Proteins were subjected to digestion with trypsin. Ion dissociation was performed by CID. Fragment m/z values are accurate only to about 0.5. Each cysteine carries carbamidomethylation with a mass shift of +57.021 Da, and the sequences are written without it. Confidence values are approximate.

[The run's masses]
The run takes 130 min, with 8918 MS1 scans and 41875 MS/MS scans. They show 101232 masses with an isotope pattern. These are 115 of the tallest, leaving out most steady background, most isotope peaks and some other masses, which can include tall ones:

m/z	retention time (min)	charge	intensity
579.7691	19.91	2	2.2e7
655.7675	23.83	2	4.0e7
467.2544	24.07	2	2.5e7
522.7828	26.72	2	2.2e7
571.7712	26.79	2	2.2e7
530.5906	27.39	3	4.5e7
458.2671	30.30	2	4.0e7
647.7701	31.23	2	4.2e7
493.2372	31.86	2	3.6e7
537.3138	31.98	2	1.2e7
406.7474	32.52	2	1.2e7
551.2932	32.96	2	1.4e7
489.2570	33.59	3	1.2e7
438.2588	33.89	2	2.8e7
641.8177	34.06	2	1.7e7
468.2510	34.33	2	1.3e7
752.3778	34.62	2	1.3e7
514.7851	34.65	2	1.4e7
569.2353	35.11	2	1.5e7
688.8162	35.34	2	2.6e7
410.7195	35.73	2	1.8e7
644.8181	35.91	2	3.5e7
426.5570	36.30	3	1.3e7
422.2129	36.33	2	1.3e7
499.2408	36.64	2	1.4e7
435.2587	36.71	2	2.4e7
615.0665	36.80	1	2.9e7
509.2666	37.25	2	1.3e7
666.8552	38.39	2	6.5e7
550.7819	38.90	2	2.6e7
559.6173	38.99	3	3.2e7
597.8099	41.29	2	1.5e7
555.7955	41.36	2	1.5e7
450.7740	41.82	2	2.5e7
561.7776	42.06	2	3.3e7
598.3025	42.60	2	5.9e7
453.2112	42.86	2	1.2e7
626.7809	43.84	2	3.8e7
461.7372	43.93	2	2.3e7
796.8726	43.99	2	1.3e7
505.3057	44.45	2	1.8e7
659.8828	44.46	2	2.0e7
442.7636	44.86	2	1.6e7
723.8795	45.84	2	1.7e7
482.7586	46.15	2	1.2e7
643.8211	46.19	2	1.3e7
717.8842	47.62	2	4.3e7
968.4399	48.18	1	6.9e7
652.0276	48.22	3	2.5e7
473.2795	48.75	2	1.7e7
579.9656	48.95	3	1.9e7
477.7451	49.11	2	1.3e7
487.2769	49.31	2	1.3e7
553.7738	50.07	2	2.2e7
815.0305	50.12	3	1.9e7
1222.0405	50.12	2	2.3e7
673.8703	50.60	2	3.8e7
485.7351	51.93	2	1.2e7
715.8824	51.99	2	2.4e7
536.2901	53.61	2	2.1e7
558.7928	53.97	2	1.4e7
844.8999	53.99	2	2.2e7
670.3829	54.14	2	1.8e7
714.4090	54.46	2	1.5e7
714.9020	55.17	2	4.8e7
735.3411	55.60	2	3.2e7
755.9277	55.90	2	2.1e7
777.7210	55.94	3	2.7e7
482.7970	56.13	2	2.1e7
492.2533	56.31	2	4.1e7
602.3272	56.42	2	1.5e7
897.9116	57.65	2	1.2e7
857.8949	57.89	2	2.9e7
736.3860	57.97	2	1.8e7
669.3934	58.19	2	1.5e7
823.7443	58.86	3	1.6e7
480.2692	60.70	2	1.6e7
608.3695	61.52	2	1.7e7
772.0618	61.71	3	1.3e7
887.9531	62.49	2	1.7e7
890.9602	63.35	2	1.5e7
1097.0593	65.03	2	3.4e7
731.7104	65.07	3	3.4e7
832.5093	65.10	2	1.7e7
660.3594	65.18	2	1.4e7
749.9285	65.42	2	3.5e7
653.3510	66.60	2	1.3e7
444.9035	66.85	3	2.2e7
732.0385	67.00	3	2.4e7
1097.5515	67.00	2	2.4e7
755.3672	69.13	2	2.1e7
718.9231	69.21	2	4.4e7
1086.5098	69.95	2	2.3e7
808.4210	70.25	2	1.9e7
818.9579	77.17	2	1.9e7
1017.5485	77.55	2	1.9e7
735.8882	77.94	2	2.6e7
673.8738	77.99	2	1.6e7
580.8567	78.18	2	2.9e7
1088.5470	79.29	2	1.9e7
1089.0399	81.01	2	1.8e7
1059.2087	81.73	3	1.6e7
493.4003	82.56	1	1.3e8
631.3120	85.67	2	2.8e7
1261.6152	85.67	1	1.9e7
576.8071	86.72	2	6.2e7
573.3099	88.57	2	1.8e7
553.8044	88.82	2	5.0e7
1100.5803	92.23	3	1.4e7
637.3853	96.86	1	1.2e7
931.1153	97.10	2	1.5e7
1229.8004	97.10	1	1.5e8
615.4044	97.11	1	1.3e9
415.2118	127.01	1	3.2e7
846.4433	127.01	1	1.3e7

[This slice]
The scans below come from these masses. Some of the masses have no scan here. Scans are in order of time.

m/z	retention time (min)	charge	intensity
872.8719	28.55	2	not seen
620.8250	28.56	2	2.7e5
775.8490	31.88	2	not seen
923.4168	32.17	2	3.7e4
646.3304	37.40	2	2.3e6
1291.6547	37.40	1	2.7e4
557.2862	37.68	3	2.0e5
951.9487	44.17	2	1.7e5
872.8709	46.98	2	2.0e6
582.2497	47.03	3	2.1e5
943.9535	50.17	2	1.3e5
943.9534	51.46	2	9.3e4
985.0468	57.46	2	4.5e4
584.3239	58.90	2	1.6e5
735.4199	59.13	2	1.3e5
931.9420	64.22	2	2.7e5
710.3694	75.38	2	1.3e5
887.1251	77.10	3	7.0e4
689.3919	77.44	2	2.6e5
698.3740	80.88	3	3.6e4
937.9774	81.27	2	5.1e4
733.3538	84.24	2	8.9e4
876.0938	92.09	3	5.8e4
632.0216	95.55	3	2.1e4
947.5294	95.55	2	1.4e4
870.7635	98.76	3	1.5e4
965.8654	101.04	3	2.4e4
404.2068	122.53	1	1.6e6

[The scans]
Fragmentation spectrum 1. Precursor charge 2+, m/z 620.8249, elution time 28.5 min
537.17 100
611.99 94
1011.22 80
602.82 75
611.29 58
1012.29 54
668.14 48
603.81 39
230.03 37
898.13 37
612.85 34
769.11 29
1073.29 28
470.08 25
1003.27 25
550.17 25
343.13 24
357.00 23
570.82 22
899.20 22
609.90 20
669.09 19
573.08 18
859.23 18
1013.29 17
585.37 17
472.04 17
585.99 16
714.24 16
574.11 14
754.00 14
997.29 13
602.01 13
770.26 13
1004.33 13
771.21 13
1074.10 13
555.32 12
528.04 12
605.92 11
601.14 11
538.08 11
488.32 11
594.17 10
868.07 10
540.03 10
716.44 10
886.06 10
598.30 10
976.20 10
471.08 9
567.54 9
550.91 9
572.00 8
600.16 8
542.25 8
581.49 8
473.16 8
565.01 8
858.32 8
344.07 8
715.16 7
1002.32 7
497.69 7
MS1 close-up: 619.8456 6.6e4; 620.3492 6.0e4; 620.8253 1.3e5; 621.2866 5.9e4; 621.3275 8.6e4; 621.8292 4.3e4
Proposed sequence: TQLETPTPEPK - 99%
Peak identities:
470.08	y4
668.14	y6
769.11	y7
898.13	y8
1011.22	y9
230.03	b2
343.13	b3
472.04	b4
573.08	b5
868.07	b8
997.29	b9
611.99	prec-H2O^2
471.08	y4 iso1
669.09	y6 iso1
770.26	y7 iso1
899.20	y8 iso1
1012.29	y9 iso1

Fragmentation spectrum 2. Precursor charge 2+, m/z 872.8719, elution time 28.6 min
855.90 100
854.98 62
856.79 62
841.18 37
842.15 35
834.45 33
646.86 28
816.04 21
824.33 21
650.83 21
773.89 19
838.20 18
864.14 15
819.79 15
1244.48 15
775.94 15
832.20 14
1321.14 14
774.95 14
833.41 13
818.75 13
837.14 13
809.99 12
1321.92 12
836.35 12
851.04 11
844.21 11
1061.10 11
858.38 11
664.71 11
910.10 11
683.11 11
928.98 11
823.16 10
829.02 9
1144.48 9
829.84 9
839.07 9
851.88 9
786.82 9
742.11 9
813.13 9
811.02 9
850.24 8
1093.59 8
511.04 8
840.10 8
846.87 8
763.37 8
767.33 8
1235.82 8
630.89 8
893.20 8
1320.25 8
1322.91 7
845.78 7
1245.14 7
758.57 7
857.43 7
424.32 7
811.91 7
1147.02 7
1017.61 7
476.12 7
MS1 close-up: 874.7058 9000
Proposed sequence: M[Oxidation]YLSSSGDNPSNDDVK - 90%
Peak identities:
476.12	y4
773.89	y7
1147.02	y11
1321.14	y13
511.04	b4
742.11	b7

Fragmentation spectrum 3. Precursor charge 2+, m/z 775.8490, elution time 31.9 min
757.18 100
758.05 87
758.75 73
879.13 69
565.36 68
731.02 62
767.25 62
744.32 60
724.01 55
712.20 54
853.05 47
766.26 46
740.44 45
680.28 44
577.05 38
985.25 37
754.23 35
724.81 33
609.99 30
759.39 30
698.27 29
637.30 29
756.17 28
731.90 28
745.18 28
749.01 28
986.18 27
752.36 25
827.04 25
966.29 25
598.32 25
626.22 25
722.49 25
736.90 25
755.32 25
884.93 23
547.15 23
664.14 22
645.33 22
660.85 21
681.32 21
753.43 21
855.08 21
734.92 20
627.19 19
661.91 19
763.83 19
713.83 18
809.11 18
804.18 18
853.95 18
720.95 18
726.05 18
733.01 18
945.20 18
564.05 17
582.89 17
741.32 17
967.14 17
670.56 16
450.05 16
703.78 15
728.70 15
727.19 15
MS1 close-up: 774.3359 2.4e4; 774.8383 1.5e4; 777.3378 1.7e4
Proposed sequence: EKVEVIEGGDAM[Oxidation]EE - 90%
Peak identities:
609.99	y5
724.01	y7
853.05	y8
966.29	y9
698.27	b6
680.28	b6-H2O
724.81	y7 iso1
853.95	y8 iso1
967.14	y9 iso1

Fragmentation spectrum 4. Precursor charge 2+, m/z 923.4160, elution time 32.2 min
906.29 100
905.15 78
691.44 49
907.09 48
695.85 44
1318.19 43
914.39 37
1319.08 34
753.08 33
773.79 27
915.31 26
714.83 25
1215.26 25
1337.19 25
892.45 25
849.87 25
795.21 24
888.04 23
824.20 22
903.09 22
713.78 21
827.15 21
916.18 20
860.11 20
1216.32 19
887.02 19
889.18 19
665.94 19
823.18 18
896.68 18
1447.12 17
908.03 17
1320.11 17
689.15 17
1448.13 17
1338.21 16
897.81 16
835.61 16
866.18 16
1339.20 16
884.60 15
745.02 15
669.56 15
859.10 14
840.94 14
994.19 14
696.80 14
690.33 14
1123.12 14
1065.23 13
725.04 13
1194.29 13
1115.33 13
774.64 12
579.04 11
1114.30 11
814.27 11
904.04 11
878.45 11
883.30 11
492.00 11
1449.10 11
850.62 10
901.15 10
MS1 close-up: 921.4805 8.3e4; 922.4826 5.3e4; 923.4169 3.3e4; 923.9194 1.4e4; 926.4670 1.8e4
Proposed sequence: VTVVEN[Deamidated]GTEYSSSSKEE - 95%
Peak identities:
492.00	y4
579.04	y5
665.94	y6
753.08	y7
1318.19	y12
773.79	y14^2
823.18	y15^2
914.39	prec-H2O^2
1319.08	y12 iso1

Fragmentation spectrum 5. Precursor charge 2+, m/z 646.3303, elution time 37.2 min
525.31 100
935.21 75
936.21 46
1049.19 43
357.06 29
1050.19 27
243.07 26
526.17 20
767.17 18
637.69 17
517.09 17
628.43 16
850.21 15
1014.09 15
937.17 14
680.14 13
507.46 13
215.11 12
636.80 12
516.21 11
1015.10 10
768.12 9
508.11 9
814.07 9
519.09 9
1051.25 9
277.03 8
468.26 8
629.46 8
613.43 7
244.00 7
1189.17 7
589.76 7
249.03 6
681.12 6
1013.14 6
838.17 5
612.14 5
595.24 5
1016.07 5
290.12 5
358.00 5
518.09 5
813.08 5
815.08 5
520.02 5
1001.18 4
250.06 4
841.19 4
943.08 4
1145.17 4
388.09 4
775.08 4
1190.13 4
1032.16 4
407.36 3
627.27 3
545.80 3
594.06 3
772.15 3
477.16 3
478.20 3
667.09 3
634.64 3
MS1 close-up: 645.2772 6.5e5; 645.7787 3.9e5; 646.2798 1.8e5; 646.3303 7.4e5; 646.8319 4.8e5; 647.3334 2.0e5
Proposed sequence: LENPASYEQIK - 99%
Peak identities:
388.09	y3
517.09	y4
680.14	y5
767.17	y6
838.17	y7
935.21	y8
468.26	y8^2
1049.19	y9
589.76	y10^2
357.06	b3
612.14	b6
775.08	b7
1145.17	b10
516.21	y9-H2O^2
508.11	b5-NH3
594.06	b6-H2O
1014.09	b9-H2O
215.11	a2
243.07	b2 or y2-NH3
525.31	y9^2 or b5
358.00	b3 iso1
518.09	y4 iso1
681.12	y5 iso1
768.12	y6 iso1
936.21	y8 iso1
1015.10	b9-H2O iso1
1050.19	y9 iso1

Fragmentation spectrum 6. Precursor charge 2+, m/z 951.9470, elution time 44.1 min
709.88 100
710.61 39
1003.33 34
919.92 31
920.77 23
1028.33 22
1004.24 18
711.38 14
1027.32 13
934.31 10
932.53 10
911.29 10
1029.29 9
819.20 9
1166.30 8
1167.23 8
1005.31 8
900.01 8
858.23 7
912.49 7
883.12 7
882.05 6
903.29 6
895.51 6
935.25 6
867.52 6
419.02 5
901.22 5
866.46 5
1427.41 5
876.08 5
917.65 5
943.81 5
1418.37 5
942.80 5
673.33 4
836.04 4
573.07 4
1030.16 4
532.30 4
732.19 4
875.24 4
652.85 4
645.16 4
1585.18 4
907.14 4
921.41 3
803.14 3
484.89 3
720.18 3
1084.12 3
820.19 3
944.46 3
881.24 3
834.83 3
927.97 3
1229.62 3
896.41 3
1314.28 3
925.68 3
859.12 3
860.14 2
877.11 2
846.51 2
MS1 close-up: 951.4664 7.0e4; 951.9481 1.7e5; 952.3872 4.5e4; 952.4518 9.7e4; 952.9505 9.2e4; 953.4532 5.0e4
Proposed sequence: LGM[Oxidation]GTNM[Oxidation]YPSSSLLGQSK - 99%
Peak identities:
419.02	y4
645.16	y6
732.19	y7
819.20	y8
1003.33	y10
1166.30	y11
1427.41	y13
900.01	b8
1084.12	b10
573.07	b6-NH3
720.18	b7-NH3
882.05	b8-H2O
883.12	b8-NH3
942.80	prec-H2O^2
820.19	y8 iso1
1004.24	y10 iso1

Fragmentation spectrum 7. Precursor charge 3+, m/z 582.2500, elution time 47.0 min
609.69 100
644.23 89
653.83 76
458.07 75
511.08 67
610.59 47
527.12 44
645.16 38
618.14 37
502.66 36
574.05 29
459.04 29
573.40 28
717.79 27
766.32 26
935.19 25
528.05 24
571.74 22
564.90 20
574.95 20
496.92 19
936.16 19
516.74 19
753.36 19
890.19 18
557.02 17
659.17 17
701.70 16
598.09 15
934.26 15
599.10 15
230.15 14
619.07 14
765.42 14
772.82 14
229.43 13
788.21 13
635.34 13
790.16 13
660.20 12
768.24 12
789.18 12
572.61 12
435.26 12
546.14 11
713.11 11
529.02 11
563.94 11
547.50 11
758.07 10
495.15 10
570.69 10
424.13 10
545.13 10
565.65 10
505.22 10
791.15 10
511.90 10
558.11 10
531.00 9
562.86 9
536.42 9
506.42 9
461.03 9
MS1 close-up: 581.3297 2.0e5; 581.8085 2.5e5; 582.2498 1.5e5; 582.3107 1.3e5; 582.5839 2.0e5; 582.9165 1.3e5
Proposed sequence: M[Oxidation]YLSSSGDNPSNDDVK - 90%
Peak identities:
502.66	y9^2
531.00	y10^2
618.14	y12^2
717.79	y14^2
424.13	b3
511.08	b4
635.34	b12^2
511.90	b4 iso1

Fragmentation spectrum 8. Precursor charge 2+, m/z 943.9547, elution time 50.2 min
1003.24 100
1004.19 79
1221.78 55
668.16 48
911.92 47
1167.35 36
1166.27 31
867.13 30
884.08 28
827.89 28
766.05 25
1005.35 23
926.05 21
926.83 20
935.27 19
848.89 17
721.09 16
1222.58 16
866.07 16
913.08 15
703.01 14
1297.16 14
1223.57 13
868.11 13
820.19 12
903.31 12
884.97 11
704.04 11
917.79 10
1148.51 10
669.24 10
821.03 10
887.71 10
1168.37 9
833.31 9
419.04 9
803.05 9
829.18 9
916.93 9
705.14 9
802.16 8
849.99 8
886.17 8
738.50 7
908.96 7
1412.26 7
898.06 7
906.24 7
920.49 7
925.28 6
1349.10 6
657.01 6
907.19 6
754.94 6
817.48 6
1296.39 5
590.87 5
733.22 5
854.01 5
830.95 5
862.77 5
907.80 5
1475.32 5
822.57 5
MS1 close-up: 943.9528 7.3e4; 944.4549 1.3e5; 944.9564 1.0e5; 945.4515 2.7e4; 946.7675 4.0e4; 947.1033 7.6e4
Against scan 6, this peptide measures about 15.98 Da lighter. Recurring here: scan 6's y4, y10 and y11. Shifted by that mass: that scan's b8 to 884.08.
Proposed sequence: LGM[Oxidation]GTNMYPSSSLLGQSK - 50%; or LGMGTNM[Oxidation]YPSSSLLGQSK - 30%; or LGM[Oxidation]GTNMYPSTSLLGNSK - 5%
Peak identities, assuming the first:
419.04	y4
906.24	y9
1003.24	y10
1166.27	y11
887.71	y17^2
721.09	b7
884.08	b8
802.16	y8-NH3
703.01	b7-H2O
866.07	b8-H2O
867.13	b8-NH3
868.11	b8-NH3 iso1
884.97	b8 iso1
1004.19	y10 iso1

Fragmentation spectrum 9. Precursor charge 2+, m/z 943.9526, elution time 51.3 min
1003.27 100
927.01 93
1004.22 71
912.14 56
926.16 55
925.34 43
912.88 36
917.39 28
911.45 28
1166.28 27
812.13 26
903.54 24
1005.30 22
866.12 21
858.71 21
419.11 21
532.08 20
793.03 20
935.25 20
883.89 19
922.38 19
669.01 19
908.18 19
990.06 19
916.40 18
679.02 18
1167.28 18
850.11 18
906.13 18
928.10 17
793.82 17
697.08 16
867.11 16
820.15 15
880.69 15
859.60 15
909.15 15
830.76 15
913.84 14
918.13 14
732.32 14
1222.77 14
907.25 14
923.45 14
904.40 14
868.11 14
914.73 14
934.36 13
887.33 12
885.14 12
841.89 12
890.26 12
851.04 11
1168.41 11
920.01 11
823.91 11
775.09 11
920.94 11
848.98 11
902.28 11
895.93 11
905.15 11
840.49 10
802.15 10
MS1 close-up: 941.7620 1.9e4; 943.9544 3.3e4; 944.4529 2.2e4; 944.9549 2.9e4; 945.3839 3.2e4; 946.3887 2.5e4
Compared with scan 6, the neutral mass is about 15.99 Da lighter. Shared peaks include scan 6's y4, y7, y10 and y11.
Proposed sequence: LGMGTNM[Oxidation]YPSSSLLGQSK - 85%; or LGM[Oxidation]GTNMYPSSSLLGQSK - 15%
The peaks do not settle the modification site.
Peak identities, assuming the first:
419.11	y4
532.08	y5
732.32	y7
906.13	y9
1003.27	y10
1166.28	y11
858.71	y16^2
887.33	y17^2
866.12	b8-H2O
1004.22	y10 iso1
1167.28	y11 iso1

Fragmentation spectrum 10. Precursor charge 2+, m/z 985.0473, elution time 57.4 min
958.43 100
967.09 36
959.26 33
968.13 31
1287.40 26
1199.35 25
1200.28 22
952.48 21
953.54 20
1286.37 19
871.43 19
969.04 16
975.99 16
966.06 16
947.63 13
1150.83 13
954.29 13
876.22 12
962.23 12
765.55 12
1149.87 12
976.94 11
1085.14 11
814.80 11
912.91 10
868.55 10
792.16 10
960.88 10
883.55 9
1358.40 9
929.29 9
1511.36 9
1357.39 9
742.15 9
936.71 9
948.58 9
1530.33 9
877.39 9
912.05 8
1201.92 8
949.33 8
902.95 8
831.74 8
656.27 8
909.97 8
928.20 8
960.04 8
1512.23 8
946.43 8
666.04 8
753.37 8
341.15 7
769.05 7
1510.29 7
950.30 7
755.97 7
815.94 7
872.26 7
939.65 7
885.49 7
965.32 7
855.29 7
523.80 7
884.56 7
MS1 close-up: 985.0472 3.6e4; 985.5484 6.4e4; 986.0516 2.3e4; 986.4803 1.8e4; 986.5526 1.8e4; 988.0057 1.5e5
Proposed sequence: NILVTAASGGVGHYAVQLAK - 99%
Peak identities:
792.16	y7
929.29	y8
1085.14	y10
1199.35	y12
1286.37	y13
1357.39	y14
814.80	y17^2
871.43	y18^2
341.15	b3
876.22	b18^2
666.04	b7-NH3
753.37	b8-NH3
965.32	b11-H2O
742.15	a8
975.99	prec-H2O^2
1200.28	y12 iso1
1358.40	y14 iso1

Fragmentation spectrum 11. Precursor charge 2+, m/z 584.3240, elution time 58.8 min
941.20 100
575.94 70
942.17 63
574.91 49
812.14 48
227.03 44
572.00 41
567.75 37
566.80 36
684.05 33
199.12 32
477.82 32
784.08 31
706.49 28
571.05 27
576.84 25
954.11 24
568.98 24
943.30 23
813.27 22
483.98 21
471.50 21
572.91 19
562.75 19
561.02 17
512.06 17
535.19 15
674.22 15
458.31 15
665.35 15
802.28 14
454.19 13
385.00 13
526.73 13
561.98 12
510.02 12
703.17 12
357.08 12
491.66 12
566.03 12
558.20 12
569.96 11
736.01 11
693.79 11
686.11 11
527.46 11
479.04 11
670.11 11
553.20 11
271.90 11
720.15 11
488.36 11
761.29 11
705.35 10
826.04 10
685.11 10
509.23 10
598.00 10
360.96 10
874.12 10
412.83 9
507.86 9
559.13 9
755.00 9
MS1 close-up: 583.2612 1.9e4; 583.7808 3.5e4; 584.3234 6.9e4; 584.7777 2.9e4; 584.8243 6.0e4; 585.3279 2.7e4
Proposed sequence: LIEGALNYFK - 99%
Peak identities:
571.05	y4
684.05	y5
755.00	y6
812.14	y7
941.20	y8
227.03	b2
412.83	b4
483.98	b5
874.12	b8
199.12	a2
385.00	a4
574.91	prec-H2O^2
575.94	prec-NH3^2
685.11	y5 iso1
813.27	y7 iso1
942.17	y8 iso1

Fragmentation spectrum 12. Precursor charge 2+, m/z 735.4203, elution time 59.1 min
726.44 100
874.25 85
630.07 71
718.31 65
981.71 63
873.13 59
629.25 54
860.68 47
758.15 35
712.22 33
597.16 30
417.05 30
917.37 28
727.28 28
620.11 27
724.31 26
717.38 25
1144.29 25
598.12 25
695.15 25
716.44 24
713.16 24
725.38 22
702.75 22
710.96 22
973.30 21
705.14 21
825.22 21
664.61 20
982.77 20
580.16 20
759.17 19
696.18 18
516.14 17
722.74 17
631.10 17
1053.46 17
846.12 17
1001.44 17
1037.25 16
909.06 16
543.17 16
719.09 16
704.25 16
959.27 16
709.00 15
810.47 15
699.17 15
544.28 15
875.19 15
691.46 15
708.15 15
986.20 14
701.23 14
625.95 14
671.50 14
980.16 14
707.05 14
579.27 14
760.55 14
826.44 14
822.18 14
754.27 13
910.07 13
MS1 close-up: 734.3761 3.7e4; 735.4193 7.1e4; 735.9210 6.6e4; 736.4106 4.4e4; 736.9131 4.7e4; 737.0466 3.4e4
Proposed sequence: VLIGTLDGANVEIR - 70%; or VIIGTLDGANVEIR - 30%
The I/L forms fit the peaks equally well.
Peak identities, assuming the first:
417.05	y3
516.14	y4
630.07	y5
701.23	y6
758.15	y7
873.13	y8
986.20	y9
1144.29	y11
629.25	y12^2
597.16	b6
712.22	b7
1053.46	b11
726.44	prec-H2O^2
631.10	y5 iso1
759.17	y7 iso1

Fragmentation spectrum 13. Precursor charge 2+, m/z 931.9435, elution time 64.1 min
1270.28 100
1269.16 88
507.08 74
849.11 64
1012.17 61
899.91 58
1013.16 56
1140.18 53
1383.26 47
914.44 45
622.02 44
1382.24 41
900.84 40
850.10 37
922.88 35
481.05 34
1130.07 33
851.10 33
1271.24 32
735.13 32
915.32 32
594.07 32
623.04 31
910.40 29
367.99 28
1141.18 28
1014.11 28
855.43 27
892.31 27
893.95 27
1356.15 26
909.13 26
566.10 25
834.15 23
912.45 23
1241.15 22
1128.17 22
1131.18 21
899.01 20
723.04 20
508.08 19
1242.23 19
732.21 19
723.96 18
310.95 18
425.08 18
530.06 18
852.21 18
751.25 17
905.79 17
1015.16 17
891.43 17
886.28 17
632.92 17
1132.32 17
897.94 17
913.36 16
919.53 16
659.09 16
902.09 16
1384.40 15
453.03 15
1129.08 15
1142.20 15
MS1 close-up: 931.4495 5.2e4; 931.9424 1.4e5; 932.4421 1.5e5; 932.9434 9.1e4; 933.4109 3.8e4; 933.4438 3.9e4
Proposed sequence: M[Oxidation]YGLIEQYNLN[Deamidated]GQFR - 95%
Peak identities:
507.08	y4
622.02	y5
735.13	y6
849.11	y7
425.08	y7^2
1012.17	y8
1140.18	y9
1269.16	y10
1382.24	y11
310.95	b2
367.99	b3
481.05	b4
594.07	b5
723.04	b6
1128.17	b9
1241.15	b10
834.15	b7-NH3
453.03	a4
566.10	a5
922.88	prec-H2O^2
508.08	y4 iso1
850.10	y7 iso1
1129.08	b9 iso1
1141.18	y9 iso1
1242.23	b10 iso1

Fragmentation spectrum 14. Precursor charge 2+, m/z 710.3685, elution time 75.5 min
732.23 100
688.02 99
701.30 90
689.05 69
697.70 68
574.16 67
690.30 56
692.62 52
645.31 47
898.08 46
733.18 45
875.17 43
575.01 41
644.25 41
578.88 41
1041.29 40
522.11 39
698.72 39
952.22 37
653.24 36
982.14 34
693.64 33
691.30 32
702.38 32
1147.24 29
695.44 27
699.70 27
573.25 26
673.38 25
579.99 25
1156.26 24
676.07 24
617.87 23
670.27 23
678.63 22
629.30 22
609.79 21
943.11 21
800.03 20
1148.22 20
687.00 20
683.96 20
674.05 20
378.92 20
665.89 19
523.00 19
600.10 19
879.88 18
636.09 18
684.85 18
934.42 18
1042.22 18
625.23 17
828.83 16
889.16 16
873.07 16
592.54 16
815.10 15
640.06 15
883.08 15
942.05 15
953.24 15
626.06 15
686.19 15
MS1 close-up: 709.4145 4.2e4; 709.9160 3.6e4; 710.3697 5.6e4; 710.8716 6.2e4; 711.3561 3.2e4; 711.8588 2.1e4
Proposed sequence: NPNPVPIPLVDMN - 55%
Peak identities:
378.92	y3
688.02	y6
898.08	y8
522.11	b5
732.23	b7
1041.29	b10
1156.26	b11
701.30	prec-H2O^2
733.18	b7 iso1
1042.22	b10 iso1

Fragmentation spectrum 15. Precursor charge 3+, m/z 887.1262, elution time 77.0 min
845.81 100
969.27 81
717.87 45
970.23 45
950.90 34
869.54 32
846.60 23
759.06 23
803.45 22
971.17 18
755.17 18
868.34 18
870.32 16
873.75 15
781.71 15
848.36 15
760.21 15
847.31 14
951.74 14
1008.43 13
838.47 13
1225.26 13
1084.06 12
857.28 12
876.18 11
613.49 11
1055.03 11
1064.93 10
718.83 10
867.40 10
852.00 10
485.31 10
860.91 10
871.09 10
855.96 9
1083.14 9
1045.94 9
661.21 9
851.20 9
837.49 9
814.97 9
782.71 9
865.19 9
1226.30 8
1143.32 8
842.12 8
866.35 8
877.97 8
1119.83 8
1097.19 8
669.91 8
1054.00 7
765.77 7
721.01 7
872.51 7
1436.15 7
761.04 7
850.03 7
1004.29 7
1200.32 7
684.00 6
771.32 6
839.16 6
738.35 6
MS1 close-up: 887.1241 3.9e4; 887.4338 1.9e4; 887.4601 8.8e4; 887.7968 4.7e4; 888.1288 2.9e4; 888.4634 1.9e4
Proposed sequence: HGN[Deamidated]GQPEWFGPLIQQPLPSTVLSR - 75%; or HGNGQ[Deamidated]PEWFGPLIQQPLPSTVLSR - 5%
The peaks do not settle the modification site.
Peak identities, assuming the first:
759.06	y7
969.27	y9
1097.19	y10
1225.26	y11
669.91	y12^2
803.45	y15^2
721.01	b7
1054.00	b9
661.21	b12^2
717.87	b13^2
781.71	b14^2
845.81	b15^2
950.90	b17^2
1143.32	b21^2
765.77	y14-H2O^2
1083.14	y19^2 or a10
970.23	y9 iso1
1226.30	y11 iso1

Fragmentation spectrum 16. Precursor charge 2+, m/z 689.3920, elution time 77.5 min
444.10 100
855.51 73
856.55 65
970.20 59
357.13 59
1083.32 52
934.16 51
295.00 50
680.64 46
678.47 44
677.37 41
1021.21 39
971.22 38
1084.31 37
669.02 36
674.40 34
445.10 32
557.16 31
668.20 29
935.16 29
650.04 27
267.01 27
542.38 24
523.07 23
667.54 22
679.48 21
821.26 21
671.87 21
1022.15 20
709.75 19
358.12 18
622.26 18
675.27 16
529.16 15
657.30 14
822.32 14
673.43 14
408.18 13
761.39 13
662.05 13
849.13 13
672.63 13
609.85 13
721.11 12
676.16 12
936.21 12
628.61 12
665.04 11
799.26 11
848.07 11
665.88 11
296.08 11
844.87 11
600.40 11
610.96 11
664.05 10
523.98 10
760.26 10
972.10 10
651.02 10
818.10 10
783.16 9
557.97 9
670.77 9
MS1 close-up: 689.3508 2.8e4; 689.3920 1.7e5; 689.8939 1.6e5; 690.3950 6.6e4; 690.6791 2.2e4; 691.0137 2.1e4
Proposed sequence: FFIDGLQLSPLK - 99%
Peak identities:
357.13	y3
444.10	y4
557.16	y5
855.51	y8
970.20	y9
1083.32	y10
542.38	y10^2
295.00	b2
408.18	b3
523.07	b4
821.26	b7
934.16	b8
1021.21	b9
668.20	y6-NH3
267.01	a2
680.64	prec-H2O^2
358.12	y3 iso1
445.10	y4 iso1
523.98	b4 iso1
557.97	y5 iso1
822.32	b7 iso1
935.16	b8 iso1
971.22	y9 iso1
1022.15	b9 iso1
1084.31	y10 iso1

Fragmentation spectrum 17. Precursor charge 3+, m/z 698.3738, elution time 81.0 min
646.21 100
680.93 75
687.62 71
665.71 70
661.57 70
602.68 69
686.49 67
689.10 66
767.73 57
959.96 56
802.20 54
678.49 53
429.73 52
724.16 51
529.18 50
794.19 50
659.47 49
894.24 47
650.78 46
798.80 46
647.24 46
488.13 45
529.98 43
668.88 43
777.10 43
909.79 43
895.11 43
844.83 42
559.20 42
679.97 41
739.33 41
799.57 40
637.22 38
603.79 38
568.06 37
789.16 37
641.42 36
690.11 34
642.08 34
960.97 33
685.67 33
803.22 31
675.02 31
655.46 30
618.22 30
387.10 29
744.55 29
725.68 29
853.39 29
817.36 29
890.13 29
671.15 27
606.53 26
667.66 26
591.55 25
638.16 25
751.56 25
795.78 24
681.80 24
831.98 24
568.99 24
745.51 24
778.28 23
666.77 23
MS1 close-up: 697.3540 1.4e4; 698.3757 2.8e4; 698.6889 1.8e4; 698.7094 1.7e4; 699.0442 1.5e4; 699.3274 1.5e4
Proposed sequence: IM[Oxidation]QQEGVAALFSGVSATVLR - 90%
Peak identities:
387.10	y3
488.13	y4
559.20	y5
802.20	b7
529.18	b10^2
602.68	b11^2
767.73	b15^2
959.96	b19^2
724.16	b14^2 or y15^2

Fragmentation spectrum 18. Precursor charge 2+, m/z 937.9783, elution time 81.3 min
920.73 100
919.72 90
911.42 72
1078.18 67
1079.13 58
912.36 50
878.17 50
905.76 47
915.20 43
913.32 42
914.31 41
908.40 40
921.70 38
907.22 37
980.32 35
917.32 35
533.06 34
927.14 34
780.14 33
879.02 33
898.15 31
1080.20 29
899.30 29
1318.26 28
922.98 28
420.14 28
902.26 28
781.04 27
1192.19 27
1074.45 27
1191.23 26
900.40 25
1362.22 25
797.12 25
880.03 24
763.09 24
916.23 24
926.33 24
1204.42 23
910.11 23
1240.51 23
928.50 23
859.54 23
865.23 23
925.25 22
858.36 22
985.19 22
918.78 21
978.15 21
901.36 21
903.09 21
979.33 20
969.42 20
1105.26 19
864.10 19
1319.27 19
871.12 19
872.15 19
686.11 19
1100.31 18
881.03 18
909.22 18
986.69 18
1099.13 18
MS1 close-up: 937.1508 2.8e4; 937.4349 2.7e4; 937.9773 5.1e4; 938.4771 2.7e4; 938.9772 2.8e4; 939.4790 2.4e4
Proposed sequence: GNVELGNITVDMVLGGMR - 99%
Peak identities:
420.14	y4
533.06	y5
763.09	y7
878.17	y8
1078.18	y10
1191.23	y11
1362.22	y13
797.12	b8
898.15	b9
780.14	b8-NH3
879.02	y8 iso1
1079.13	y10 iso1

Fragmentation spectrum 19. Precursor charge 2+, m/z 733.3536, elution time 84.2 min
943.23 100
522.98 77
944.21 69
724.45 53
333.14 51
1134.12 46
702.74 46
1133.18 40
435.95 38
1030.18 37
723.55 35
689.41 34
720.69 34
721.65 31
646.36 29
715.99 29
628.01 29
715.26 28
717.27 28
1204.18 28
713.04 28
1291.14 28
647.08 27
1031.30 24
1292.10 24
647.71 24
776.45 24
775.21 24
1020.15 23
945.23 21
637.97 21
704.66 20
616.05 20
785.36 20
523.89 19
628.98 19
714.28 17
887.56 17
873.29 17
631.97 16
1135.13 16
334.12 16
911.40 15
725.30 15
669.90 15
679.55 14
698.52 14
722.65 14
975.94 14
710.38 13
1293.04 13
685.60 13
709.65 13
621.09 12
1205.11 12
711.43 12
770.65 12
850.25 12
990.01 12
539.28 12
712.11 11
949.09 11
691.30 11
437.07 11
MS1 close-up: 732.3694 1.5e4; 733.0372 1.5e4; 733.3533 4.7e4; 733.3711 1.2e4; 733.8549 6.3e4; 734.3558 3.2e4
Proposed sequence: [Acetyl]-MDFSPLTDAIASR - 99%
Peak identities:
333.14	y3
631.97	y6
943.23	y9
1030.18	y10
435.95	b3
522.98	b4
949.09	b8
1020.15	b9
1133.18	b10
1204.18	b11
1291.14	b12
724.45	prec-H2O^2
437.07	b3 iso1
523.89	b4 iso1
944.21	y9 iso1
1031.30	y10 iso1
1205.11	b11 iso1
1292.10	b12 iso1

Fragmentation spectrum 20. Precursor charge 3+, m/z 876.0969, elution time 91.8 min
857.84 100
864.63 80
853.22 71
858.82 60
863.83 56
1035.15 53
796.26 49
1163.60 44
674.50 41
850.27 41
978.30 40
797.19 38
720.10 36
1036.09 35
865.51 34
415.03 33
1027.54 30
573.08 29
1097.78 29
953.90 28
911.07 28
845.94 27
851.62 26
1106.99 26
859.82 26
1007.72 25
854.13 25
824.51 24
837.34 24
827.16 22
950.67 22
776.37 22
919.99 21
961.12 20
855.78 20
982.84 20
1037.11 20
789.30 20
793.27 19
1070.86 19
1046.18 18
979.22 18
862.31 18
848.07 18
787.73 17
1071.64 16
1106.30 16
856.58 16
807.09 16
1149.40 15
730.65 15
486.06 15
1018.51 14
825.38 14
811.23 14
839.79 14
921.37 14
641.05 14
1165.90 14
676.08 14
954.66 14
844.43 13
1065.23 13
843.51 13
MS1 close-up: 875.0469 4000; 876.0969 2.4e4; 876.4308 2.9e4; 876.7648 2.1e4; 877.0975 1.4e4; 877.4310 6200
Proposed sequence: DKDAM[Oxidation]VLSVLQMLMGGGGSFSAGGPGK - 75%; or DKDAMVLSVLQM[Oxidation]LMGGGGSFSAGGPGK - 20%
The peaks do not settle the modification site.
Peak identities, assuming the first:
415.03	y5
486.06	y6
573.08	y7
720.10	y8
807.09	y9
921.37	y11
978.30	y12
1035.15	y13
676.08	b6
674.50	b12^2
730.65	b13^2
796.26	b14^2
853.22	b16^2
953.90	b19^2
1027.54	b20^2
1070.86	b21^2
1106.30	b22^2
1163.60	b24^2
789.30	b7 or y9-H2O
979.22	y12 iso1
1036.09	y13 iso1

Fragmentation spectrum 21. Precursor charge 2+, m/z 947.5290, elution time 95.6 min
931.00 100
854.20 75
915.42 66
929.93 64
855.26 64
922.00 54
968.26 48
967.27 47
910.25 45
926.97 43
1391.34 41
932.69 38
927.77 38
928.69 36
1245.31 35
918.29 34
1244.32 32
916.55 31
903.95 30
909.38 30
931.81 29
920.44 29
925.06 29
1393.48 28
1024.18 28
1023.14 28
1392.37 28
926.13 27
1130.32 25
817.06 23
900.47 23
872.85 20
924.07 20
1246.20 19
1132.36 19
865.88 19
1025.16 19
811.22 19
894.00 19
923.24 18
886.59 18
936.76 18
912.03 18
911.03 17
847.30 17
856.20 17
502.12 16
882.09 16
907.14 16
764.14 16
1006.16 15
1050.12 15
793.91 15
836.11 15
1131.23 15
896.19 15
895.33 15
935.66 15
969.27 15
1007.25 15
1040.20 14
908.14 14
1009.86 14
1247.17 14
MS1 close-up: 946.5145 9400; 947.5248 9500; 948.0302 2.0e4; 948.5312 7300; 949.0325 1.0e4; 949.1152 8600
Proposed sequence: FNQLFNYLPLAALIEK - 90%
Peak identities:
502.12	y4
854.20	y8
967.27	y9
1130.32	y10
1244.32	y11
1391.34	y12
764.14	b6
926.97	b7
1040.20	b8
1023.14	b8-NH3
1131.23	y10 iso1

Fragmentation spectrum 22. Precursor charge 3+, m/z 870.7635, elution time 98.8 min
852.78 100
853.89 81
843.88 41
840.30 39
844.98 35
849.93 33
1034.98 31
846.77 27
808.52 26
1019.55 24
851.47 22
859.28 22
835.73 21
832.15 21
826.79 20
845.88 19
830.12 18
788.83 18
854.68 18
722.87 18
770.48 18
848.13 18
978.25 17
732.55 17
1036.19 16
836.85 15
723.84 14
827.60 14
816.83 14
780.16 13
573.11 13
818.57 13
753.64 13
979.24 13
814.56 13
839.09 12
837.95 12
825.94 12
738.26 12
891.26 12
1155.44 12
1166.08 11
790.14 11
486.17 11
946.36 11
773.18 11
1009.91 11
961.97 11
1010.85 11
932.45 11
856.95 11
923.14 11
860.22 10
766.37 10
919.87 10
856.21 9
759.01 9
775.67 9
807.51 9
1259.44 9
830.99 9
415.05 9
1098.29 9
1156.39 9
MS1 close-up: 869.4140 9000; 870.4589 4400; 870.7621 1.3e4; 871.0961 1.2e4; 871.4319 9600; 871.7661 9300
Proposed sequence: DKDAMVLSVLQMLMGGGGSFSAGGPGK - 99%
Peak identities:
415.05	y5
486.17	y6
573.11	y7
807.51	y9
722.87	b13^2
816.83	b15^2
946.36	b19^2
1019.55	b20^2

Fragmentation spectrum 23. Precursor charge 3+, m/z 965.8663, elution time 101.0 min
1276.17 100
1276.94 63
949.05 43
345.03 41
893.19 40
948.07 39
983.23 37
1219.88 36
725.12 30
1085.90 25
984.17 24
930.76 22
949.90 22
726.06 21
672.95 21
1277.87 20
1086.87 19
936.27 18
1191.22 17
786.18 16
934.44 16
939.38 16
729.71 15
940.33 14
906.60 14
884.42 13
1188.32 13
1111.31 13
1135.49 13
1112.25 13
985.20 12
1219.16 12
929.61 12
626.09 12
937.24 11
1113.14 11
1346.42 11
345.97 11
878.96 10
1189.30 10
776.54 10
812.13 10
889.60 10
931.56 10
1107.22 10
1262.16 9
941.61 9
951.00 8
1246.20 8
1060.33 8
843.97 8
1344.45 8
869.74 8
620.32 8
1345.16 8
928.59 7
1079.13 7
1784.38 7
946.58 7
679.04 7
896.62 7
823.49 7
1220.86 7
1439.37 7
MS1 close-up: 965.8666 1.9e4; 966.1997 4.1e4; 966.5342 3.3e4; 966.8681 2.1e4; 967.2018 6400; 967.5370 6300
Proposed sequence: LFSDYVPNPVLVIIDVQPEELGIPTK - 90%
Peak identities:
345.03	y3
983.23	y9
1111.31	y10
776.54	y14^2
1085.90	y20^2
1135.49	y21^2
626.09	b5
725.12	b6
936.27	b8
1344.45	b12
729.71	b13^2
786.18	b14^2
893.19	b16^2
1191.22	b21^2
1219.88	b22^2
1276.17	b23^2
948.07	b17-H2O^2
937.24	b8 iso1
984.17	y9 iso1

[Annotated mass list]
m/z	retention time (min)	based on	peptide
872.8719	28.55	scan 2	M[Oxidation]YLSSSGDNPSNDDVK
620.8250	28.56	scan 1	TQLETPTPEPK
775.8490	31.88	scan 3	EKVEVIEGGDAM[Oxidation]EE
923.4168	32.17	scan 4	VTVVEN[Deamidated]GTEYSSSSKEE
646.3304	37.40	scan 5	LENPASYEQIK
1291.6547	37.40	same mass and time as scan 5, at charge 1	LENPASYEQIK
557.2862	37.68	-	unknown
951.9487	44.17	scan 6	LGM[Oxidation]GTNM[Oxidation]YPSSSLLGQSK
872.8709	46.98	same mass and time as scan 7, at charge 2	M[Oxidation]YLSSSGDNPSNDDVK
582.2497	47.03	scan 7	M[Oxidation]YLSSSGDNPSNDDVK
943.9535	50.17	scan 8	LGM[Oxidation]GTNMYPSSSLLGQSK (site uncertain)
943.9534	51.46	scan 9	LGMGTNM[Oxidation]YPSSSLLGQSK (site uncertain)
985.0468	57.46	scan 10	NILVTAASGGVGHYAVQLAK
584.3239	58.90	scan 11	LIEGALNYFK
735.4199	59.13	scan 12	VLIGTLDGANVEIR (I or L uncertain)
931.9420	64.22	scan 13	M[Oxidation]YGLIEQYNLN[Deamidated]GQFR
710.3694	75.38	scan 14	NPNPVPIPLVDMN (uncertain)
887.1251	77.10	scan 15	HGN[Deamidated]GQPEWFGPLIQQPLPSTVLSR (site uncertain)
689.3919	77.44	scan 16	FFIDGLQLSPLK
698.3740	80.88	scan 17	IM[Oxidation]QQEGVAALFSGVSATVLR
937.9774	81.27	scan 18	GNVELGNITVDMVLGGMR
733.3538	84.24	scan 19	[Acetyl]-MDFSPLTDAIASR
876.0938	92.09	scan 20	DKDAM[Oxidation]VLSVLQMLMGGGGSFSAGGPGK (site uncertain)
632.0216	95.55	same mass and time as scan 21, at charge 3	FNQLFNYLPLAALIEK
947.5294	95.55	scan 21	FNQLFNYLPLAALIEK
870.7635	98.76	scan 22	DKDAMVLSVLQMLMGGGGSFSAGGPGK
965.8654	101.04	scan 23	LFSDYVPNPVLVIIDVQPEELGIPTK
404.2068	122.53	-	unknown